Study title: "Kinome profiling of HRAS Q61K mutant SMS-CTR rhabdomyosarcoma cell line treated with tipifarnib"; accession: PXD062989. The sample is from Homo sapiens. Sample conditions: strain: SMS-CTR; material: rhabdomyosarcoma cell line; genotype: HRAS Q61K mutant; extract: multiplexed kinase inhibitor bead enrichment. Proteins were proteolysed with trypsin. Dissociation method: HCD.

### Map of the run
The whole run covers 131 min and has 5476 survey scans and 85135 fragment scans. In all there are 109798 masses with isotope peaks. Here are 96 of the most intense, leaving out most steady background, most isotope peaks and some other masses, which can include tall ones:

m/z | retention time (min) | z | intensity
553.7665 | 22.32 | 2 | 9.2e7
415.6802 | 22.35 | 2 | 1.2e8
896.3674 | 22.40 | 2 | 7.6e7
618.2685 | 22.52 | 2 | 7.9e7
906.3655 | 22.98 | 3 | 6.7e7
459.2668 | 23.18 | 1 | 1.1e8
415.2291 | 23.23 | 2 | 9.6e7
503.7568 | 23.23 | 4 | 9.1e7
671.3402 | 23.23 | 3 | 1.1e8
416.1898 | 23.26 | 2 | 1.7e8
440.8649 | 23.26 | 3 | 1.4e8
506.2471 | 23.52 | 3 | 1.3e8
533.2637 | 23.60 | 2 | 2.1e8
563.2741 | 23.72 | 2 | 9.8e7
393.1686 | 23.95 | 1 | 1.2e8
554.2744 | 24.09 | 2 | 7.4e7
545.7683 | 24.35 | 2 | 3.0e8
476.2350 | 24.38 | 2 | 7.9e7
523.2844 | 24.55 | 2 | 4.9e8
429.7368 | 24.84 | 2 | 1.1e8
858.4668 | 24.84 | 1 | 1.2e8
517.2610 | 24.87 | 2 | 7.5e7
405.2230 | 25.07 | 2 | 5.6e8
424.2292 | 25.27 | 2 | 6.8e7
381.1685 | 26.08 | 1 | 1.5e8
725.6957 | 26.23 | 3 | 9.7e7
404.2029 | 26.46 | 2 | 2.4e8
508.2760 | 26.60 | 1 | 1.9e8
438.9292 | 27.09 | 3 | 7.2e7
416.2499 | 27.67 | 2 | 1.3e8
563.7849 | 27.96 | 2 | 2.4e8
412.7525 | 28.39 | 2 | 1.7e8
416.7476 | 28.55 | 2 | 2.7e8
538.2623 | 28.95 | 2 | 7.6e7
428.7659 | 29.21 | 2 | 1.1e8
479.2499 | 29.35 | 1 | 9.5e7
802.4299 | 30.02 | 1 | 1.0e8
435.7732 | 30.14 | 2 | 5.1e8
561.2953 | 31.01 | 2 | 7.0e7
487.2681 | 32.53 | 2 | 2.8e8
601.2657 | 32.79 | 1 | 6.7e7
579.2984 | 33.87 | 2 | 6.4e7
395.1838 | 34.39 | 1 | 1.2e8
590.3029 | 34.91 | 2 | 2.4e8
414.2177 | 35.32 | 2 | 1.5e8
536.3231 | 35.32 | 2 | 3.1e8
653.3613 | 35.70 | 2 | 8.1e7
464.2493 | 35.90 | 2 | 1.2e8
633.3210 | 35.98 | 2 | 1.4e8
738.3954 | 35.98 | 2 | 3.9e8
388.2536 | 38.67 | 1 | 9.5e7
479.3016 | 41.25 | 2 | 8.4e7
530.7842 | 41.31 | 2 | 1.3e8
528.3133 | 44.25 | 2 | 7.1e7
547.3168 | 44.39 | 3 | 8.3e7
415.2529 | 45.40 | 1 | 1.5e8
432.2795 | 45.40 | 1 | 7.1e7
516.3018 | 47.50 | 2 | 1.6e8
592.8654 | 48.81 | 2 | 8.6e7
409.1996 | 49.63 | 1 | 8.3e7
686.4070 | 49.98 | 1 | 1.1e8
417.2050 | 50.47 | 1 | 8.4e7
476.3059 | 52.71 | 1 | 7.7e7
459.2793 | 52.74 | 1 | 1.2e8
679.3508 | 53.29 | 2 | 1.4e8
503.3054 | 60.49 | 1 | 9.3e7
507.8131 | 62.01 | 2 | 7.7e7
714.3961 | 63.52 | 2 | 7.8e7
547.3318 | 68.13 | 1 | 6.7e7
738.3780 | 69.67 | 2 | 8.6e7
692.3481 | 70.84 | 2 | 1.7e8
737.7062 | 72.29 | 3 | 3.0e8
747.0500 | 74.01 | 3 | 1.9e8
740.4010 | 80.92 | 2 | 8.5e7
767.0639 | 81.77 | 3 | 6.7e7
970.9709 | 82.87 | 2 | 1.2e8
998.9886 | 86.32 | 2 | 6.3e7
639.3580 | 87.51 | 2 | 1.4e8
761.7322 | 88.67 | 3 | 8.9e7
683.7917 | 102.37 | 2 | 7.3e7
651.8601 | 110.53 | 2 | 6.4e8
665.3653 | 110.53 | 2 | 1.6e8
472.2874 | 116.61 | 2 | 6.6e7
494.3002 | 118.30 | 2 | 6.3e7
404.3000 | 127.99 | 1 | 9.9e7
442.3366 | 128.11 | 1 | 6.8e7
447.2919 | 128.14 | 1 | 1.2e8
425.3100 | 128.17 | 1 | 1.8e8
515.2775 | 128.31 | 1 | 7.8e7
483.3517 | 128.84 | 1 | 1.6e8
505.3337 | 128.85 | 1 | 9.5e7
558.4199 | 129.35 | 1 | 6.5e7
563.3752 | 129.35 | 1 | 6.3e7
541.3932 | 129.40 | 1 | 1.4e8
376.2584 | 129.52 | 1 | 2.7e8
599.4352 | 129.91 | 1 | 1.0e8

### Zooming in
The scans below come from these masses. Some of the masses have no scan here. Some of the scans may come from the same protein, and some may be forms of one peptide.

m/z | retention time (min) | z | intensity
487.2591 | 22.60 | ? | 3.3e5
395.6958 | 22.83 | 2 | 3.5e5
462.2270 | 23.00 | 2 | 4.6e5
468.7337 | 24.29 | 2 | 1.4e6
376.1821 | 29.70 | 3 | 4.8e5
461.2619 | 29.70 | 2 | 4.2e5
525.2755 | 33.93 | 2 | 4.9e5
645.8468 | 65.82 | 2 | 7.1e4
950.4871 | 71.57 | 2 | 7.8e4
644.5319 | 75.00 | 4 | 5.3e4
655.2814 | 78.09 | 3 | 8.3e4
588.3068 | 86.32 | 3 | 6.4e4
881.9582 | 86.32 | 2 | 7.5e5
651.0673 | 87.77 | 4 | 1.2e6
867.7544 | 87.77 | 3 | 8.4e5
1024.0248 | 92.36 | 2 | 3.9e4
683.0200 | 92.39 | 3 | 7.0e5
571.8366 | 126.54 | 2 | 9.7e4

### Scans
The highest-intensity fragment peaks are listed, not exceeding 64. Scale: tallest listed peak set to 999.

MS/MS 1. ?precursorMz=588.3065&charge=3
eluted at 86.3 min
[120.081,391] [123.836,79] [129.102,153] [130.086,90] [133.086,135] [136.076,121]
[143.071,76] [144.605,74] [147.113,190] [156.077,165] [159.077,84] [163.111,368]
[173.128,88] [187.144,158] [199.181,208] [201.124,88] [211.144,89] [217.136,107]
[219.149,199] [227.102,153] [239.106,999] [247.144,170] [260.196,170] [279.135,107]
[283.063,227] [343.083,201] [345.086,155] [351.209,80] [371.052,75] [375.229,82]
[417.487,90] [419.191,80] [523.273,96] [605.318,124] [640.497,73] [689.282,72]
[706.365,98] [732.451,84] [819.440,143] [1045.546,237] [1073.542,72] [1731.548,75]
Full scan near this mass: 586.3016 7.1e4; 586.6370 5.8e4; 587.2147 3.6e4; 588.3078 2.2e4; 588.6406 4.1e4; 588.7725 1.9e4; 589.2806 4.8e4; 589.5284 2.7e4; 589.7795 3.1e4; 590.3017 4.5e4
Proposed sequence: VFVGDLSPEITTEDIK
Assignment confidence: 99%
From: Nucleolysin TIAR (TIAL1, Q01085) (or a close relative)
Explained peaks:
147.113	y(1)
260.196	y(2)
375.229	y(3)
605.318	y(5)
706.365	y(6)
819.440	y(7)
1045.546	y(9)
523.273	y(9)^2+
247.144	b(2)
129.102	y(1)-H2O
130.086	y(1)-NH3
219.149	a(2)
419.191	FVGD internal
120.081	imm(F)

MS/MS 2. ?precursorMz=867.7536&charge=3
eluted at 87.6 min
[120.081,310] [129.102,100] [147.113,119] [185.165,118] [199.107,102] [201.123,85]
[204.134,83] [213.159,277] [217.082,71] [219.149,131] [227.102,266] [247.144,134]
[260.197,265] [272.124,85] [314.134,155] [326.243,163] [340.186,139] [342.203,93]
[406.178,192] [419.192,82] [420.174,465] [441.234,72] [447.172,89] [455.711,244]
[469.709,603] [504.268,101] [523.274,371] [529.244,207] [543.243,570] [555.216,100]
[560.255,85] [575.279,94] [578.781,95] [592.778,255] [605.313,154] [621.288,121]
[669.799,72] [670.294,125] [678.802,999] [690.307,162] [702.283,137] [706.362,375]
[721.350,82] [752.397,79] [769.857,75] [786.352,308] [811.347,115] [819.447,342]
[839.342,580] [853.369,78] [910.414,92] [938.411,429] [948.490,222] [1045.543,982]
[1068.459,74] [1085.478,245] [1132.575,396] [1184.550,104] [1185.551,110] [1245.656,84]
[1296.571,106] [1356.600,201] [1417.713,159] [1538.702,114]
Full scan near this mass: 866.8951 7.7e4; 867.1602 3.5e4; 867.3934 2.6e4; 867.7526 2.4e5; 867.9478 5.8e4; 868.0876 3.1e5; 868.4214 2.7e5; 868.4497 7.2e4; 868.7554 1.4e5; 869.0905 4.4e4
Against scan 1, this peptide measures about 838.34 Da heavier. The peaks in common include that scan's y(1), y(2), y(5), y(6), y(7), y(9) and y(9)^2+. Moved by the same mass: scan 1's b(2) to 1085.478 (b(9) here).
Proposed sequence: DTSNHFHVFVGDLSPEITTEDIK
Assignment confidence: 99%
From: Nucleolysin TIAR (TIAL1, Q01085)
Explained peaks:
147.113	y(1)
260.197	y(2)
504.268	y(4)
605.313	y(5)
706.362	y(6)
819.447	y(7)
948.490	y(8)
1045.543	y(9)
523.274	y(9)^2+
1132.575	y(10)
1245.656	y(11)
1417.713	y(13)
217.082	b(2)
555.216	b(5)
702.283	b(6)
839.342	b(7)
420.174	b(7)^2+
938.411	b(8)
469.709	b(8)^2+
1085.478	b(9)
543.243	b(9)^2+
1184.550	b(10)
592.778	b(10)^2+
621.288	b(11)^2+
1356.600	b(12)
678.802	b(12)^2+
129.102	y(1)-H2O
1068.459	b(9)-NH3
669.799	b(12)-H2O^2+
670.294	b(12)-NH3^2+
1538.702	b(14)-H2O
769.857	b(14)-H2O^2+
811.347	a(7)
910.414	a(8)
199.107	PE-CO internal
201.123	LS internal
219.149	VF-CO internal
227.102	PE internal
247.144	VF internal
272.124	VGD internal
314.134	SPE internal
340.186	PEI internal
419.192	FVGD internal
441.234	PEIT internal
447.172	TTED internal
120.081	imm(F)
1185.551	b(10) iso1

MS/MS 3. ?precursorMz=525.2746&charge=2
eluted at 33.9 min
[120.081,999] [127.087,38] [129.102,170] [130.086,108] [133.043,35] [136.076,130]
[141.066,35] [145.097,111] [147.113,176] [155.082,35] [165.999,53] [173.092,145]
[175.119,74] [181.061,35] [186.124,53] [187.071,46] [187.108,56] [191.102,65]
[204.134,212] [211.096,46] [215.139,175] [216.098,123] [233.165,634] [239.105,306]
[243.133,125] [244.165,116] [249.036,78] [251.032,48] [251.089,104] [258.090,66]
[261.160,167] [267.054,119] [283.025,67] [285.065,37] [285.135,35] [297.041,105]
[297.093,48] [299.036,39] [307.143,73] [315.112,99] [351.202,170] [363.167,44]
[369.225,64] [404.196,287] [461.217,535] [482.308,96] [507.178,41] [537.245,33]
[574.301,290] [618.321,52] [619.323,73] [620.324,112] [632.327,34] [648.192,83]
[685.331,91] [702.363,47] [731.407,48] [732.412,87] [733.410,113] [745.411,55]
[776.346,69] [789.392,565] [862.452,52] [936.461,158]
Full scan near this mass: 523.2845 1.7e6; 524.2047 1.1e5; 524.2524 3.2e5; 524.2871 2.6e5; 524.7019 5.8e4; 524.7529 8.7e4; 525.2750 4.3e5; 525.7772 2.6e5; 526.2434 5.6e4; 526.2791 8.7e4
Proposed sequence: LFSQIGPC[Carbamidomethyl]K
Assignment confidence: 99%
From: Nucleolysin TIAR (TIAL1, Q01085) (or a close relative)
Explained peaks:
147.113	y(1)
307.143	y(2)
404.196	y(3)
461.217	y(4)
574.301	y(5)
702.363	y(6)
789.392	y(7)
936.461	y(8)
261.160	b(2)
129.102	y(1)-H2O
130.086	y(1)-NH3
685.331	y(6)-NH3
233.165	a(2)
127.087	GP-CO internal
155.082	GP internal
216.098	SQ internal
258.090	PC[Carbamidomethyl] internal
315.112	GPC[Carbamidomethyl] internal
363.167	FSQ internal
120.081	imm(F)
133.043	imm(C(cam))

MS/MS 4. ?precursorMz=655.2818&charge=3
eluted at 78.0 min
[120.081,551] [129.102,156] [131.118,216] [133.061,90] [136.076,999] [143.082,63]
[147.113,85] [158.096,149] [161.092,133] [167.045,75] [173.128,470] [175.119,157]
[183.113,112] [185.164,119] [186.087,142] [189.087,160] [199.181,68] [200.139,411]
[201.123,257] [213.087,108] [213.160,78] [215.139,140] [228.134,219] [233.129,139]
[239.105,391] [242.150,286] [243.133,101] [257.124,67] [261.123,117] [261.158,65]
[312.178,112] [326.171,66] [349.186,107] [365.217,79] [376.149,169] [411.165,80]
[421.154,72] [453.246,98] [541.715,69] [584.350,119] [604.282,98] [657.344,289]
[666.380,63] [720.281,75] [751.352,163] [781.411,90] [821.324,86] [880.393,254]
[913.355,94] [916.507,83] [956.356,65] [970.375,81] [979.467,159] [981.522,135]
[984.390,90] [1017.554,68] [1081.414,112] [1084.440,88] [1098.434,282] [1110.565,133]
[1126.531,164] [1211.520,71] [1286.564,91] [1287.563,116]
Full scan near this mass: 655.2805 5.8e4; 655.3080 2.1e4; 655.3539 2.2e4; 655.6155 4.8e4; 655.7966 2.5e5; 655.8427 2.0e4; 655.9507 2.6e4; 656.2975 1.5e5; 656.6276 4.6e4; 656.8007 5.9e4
Proposed sequence: TSNDPYC[Carbamidomethyl]FVEFYEHR
Assignment confidence: 99%
From: Nucleolysin TIAR (TIAL1, Q01085)
Explained peaks:
175.119	y(1)
312.178	y(2)
604.282	y(4)
751.352	y(5)
880.393	y(6)
979.467	y(7)
1126.531	y(8)
1286.564	y(9)
189.087	b(2)
1084.440	b(9)
161.092	a(2)
376.149	DPY internal
421.154	PYC[Carbamidomethyl] internal
120.081	imm(F)
136.076	imm(Y)
1287.563	y(9) iso1

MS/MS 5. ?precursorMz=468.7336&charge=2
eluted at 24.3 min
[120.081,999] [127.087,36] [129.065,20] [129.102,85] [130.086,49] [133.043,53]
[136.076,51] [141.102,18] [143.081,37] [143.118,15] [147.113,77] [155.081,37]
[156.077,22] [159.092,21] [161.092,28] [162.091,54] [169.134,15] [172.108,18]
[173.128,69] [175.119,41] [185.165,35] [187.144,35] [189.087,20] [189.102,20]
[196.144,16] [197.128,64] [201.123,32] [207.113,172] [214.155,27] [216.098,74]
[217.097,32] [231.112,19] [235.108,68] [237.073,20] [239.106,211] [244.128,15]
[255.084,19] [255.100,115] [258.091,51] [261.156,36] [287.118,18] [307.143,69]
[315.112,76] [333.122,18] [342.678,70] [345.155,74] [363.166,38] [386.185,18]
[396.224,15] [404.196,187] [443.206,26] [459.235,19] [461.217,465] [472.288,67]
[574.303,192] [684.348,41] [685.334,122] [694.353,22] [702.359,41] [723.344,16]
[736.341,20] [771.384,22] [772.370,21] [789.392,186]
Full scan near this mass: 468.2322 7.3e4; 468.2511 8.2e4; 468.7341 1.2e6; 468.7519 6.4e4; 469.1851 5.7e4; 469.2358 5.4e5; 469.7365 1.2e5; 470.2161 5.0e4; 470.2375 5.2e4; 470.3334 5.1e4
Relative to scan 3, the neutral mass is about 113.08 Da lighter. The peaks in common include that scan's y(1), y(2), y(3), y(4), y(5), y(6) and y(7).
Proposed sequence: FSQIGPC[Carbamidomethyl]K
Assignment confidence: 99%
From: Nucleolysin TIAR (TIAL1, Q01085) (or a close relative)
Explained peaks:
147.113	y(1)
307.143	y(2)
404.196	y(3)
461.217	y(4)
231.112	y(4)^2+
574.303	y(5)
702.359	y(6)
789.392	y(7)
235.108	b(2)
363.166	b(3)
129.102	y(1)-H2O
130.086	y(1)-NH3
386.185	y(3)-H2O
443.206	y(4)-H2O
685.334	y(6)-NH3
771.384	y(7)-H2O
772.370	y(7)-NH3
217.097	b(2)-H2O
345.155	b(3)-H2O
207.113	a(2)
127.087	GP-CO internal
155.081	GP internal
216.098	SQ internal
258.091	PC[Carbamidomethyl] internal
315.112	GPC[Carbamidomethyl] internal
396.224	QIGP internal
120.081	imm(F)
133.043	imm(C(cam))

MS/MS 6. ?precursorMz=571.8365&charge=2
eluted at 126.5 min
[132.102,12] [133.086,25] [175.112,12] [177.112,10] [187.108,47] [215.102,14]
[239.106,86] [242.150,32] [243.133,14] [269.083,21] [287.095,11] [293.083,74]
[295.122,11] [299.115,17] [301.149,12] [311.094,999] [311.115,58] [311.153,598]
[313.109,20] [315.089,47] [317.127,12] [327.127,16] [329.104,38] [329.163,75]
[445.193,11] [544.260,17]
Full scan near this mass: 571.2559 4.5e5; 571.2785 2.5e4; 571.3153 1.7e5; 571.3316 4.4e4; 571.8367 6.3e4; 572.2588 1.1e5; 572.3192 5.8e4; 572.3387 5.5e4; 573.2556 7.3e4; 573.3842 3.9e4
Proposed sequence: DVTEVLILQL
Assignment confidence: 80%
From: Nucleolysin TIAR (TIAL1, Q01085), if the peptide is right
Explained peaks:
132.102	y(1)
215.102	b(2)
445.193	b(4)
544.260	b(5)
242.150	y(2)-H2O
243.133	y(2)-NH3
187.108	a(2)

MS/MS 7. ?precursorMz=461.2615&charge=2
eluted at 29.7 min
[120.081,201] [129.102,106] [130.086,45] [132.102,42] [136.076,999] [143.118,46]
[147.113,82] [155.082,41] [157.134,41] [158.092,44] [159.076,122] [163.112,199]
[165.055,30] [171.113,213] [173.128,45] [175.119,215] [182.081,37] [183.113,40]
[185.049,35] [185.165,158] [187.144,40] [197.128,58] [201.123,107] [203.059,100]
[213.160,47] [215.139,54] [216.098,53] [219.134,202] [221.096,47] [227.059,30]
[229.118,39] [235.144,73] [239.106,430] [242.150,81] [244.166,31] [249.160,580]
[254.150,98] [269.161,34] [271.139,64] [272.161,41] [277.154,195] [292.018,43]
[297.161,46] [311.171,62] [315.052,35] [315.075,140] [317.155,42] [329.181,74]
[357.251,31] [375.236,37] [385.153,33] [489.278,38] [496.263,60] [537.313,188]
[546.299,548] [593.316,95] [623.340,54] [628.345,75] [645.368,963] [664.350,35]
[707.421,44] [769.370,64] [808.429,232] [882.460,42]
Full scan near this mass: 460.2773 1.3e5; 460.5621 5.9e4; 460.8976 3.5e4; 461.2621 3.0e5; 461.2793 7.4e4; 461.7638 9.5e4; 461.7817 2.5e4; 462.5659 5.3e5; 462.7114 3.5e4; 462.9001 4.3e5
Proposed sequence: LYVGNLSR
Assignment confidence: 99%
From: Nucleolysin TIAR (TIAL1, Q01085) (or a close relative)
Explained peaks:
175.119	y(1)
375.236	y(3)
489.278	y(4)
546.299	y(5)
645.368	y(6)
808.429	y(7)
277.154	b(2)
158.092	y(1)-NH3
628.345	y(6)-NH3
249.160	a(2)
173.128	LS-CO internal
183.113	LS-H2O internal
201.123	LS internal
271.139	VGN internal
136.076	imm(Y)

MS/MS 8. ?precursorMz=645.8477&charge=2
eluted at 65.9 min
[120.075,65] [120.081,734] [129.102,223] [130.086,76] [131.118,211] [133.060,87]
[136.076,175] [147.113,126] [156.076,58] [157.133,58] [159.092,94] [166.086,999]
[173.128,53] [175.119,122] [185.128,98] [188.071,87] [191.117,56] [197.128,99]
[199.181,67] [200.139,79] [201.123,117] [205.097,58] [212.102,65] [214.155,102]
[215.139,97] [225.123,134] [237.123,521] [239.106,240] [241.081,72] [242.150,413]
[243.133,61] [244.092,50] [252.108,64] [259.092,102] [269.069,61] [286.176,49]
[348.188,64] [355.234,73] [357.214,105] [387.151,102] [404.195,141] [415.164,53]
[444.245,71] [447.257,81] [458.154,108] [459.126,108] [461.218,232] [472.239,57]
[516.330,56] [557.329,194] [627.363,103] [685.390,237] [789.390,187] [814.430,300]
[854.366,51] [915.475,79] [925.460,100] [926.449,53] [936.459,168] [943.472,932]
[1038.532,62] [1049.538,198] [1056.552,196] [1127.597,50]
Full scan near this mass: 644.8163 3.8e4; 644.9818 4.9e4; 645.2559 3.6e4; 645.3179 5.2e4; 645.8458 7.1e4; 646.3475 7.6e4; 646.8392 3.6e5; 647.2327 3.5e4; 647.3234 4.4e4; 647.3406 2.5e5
Compared with scan 3, the neutral mass is about 241.15 Da heavier. The peaks in common include that scan's y(1), y(3), y(4), y(7) and y(8).
Proposed sequence: LQLFSQIGPC[Carbamidomethyl]K
Assignment confidence: 99%
From: Nucleolysin TIAR (TIAL1, Q01085) (or a close relative)
Explained peaks:
147.113	y(1)
404.195	y(3)
461.218	y(4)
789.390	y(7)
936.459	y(8)
1049.538	y(9)
242.150	b(2)
355.234	b(3)
129.102	y(1)-H2O
130.086	y(1)-NH3
225.123	b(2)-NH3
214.155	a(2)
348.188	LFS internal
120.081	imm(F)

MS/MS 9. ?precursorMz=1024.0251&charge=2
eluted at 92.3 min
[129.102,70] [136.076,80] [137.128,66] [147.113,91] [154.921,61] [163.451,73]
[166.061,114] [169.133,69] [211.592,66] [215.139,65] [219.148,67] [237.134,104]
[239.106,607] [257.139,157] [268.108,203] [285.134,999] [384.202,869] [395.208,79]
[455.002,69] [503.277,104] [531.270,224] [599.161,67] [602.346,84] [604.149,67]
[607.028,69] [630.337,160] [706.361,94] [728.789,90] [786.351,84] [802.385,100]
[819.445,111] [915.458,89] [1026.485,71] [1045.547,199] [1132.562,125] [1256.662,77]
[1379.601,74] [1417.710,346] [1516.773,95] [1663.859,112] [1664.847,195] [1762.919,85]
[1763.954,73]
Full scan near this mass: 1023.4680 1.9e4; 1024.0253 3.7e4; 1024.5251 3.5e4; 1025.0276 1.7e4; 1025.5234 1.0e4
Against scan 1, this peptide measures about 284.14 Da heavier. The peaks in common include that scan's y(1), y(6), y(7) and y(9). Shifted by that mass: that scan's b(2) to 531.270 (b(4) here).
Proposed sequence: FHVFVGDLSPEITTEDIK
Assignment confidence: 99%
From: Nucleolysin TIAR (TIAL1, Q01085) (or a close relative)
Explained peaks:
147.113	y(1)
706.361	y(6)
819.445	y(7)
1045.547	y(9)
1132.562	y(10)
1417.710	y(13)
1516.773	y(14)
1663.859	y(15)
1762.919	y(16)
285.134	b(2)
384.202	b(3)
531.270	b(4)
630.337	b(5)
802.385	b(7)
915.458	b(8)
129.102	y(1)-H2O
257.139	a(2)
503.277	a(4)
602.346	a(5)
215.139	IT internal
237.134	HV internal

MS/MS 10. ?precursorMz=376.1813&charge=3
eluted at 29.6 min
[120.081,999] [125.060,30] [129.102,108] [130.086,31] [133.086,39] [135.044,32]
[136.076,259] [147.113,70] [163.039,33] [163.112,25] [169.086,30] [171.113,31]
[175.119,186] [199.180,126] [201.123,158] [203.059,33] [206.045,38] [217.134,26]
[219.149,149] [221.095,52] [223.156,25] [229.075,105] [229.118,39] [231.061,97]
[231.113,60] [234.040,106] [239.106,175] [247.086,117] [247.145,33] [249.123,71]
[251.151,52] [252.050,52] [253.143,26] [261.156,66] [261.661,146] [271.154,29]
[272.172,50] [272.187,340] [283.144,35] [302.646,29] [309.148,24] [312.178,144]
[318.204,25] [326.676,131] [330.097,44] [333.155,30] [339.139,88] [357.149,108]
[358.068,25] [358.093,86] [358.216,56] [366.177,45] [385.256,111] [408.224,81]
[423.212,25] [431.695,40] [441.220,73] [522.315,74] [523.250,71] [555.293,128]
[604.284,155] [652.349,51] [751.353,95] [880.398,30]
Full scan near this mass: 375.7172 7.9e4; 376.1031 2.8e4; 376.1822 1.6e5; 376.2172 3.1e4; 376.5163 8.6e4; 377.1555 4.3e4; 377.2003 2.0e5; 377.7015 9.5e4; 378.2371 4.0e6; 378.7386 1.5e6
Relative to scan 4, this peptide measures about 837.30 Da lighter. The peaks in common include that scan's y(1), y(2), y(4), y(5) and y(6). Shifted by that mass: that scan's b(9) to 247.145 (b(2) here).
Proposed sequence: FVEFYEHR
Assignment confidence: 99%
From: Nucleolysin TIAR (TIAL1, Q01085)
Explained peaks:
175.119	y(1)
312.178	y(2)
441.220	y(3)
604.284	y(4)
302.646	y(4)^2+
751.353	y(5)
880.398	y(6)
247.145	b(2)
523.250	b(4)
423.212	y(3)-H2O
431.695	y(6)-H2O^2+
219.149	a(2)
120.081	imm(F)
136.076	imm(Y)

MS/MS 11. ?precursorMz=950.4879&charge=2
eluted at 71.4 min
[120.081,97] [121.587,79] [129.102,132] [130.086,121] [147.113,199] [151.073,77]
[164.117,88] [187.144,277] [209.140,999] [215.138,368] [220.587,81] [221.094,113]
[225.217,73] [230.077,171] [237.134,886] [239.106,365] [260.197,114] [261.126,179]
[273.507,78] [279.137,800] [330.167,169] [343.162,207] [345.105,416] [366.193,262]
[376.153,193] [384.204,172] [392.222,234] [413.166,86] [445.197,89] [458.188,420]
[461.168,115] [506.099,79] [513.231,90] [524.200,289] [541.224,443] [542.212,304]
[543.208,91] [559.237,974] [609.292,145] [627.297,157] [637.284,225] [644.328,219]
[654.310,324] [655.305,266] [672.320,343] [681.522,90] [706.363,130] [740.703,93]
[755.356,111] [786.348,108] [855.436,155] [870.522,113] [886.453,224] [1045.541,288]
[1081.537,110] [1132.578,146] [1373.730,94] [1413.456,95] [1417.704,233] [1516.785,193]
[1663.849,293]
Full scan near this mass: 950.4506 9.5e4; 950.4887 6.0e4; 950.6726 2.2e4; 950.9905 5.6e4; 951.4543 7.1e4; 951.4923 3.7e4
Compared with scan 1, this peptide measures about 137.06 Da heavier. Recurring here: scan 1's y(1), y(2), y(6) and y(9). Moved by the same mass: scan 1's b(2) to 384.204 (b(3) here).
Proposed sequence: HVFVGDLSPEITTEDIK
Assignment confidence: 99%
From: Nucleolysin TIAR (TIAL1, Q01085) (or a close relative)
Explained peaks:
147.113	y(1)
260.197	y(2)
706.363	y(6)
1045.541	y(9)
1132.578	y(10)
1417.704	y(13)
1516.785	y(14)
1663.849	y(15)
237.134	b(2)
384.204	b(3)
855.436	b(8)
1081.537	b(10)
129.102	y(1)-H2O
130.086	y(1)-NH3
366.193	b(3)-H2O
209.140	a(2)
120.081	imm(F)

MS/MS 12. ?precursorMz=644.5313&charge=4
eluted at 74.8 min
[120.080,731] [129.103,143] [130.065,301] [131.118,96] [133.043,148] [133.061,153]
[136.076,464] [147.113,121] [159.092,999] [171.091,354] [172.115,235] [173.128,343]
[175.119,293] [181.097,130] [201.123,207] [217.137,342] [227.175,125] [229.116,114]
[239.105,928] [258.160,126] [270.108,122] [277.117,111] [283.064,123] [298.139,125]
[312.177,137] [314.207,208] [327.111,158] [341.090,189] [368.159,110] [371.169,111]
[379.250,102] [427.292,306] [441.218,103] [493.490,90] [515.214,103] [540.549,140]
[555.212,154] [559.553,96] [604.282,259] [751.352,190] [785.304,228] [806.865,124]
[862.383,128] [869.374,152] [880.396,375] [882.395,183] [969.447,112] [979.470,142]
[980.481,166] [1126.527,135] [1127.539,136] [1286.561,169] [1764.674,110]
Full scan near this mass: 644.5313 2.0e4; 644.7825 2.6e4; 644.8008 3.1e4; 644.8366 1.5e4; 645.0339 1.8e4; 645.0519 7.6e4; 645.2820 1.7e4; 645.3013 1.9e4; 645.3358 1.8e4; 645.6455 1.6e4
Relative to scan 4, this peptide measures about 611.27 Da heavier. Shared peaks include that scan's y(1), y(2), y(4), y(5), y(6), y(7), y(8) and y(9).
Proposed sequence: MITEHTSNDPYC[Carbamidomethyl]FVEFYEHR
Assignment confidence: 99%
From: Nucleolysin TIAR (TIAL1, Q01085)
Explained peaks:
175.119	y(1)
312.177	y(2)
441.218	y(3)
604.282	y(4)
751.352	y(5)
880.396	y(6)
979.470	y(7)
1126.527	y(8)
1286.561	y(9)
515.214	b(9)^2+
862.383	y(6)-H2O
217.137	a(2)
368.159	TEH internal
120.080	imm(F)
133.043	imm(C(cam))
136.076	imm(Y)
980.481	y(7) iso1
1127.539	y(8) iso1

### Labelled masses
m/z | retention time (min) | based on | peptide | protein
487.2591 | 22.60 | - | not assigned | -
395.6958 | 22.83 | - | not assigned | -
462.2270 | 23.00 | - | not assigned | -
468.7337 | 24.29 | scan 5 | FSQIGPC[Carbamidomethyl]K | TIAL1 (or a close relative)
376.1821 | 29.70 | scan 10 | FVEFYEHR | TIAL1
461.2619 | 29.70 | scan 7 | LYVGNLSR | TIAL1 (or a close relative)
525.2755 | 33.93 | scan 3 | LFSQIGPC[Carbamidomethyl]K | TIAL1 (or a close relative)
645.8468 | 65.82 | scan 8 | LQLFSQIGPC[Carbamidomethyl]K | TIAL1 (or a close relative)
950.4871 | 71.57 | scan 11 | HVFVGDLSPEITTEDIK | TIAL1 (or a close relative)
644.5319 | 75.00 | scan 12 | MITEHTSNDPYC[Carbamidomethyl]FVEFYEHR | TIAL1
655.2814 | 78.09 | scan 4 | TSNDPYC[Carbamidomethyl]FVEFYEHR | TIAL1
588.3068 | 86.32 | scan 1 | VFVGDLSPEITTEDIK | TIAL1 (or a close relative)
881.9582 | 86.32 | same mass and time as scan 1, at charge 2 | VFVGDLSPEITTEDIK | TIAL1 (or a close relative)
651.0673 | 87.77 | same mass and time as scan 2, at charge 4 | DTSNHFHVFVGDLSPEITTEDIK | TIAL1
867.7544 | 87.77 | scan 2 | DTSNHFHVFVGDLSPEITTEDIK | TIAL1
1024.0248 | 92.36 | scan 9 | FHVFVGDLSPEITTEDIK | TIAL1 (or a close relative)
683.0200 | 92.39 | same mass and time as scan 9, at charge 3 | FHVFVGDLSPEITTEDIK | TIAL1 (or a close relative)
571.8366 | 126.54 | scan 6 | DVTEVLILQL (uncertain) | TIAL1, if the peptide is right

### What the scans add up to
- Scans 1, 2, 3, 4, 5, 7, 8, 9, 10, 11 and 12: 11 peptides of Nucleolysin TIAR (TIAL1, Q01085). These scans cover residues 11-18, 26-36, 40-59 and 92-114 of its 375 residues. 7 of the peptides could also come from a close relative. Scan 6 may belong here too.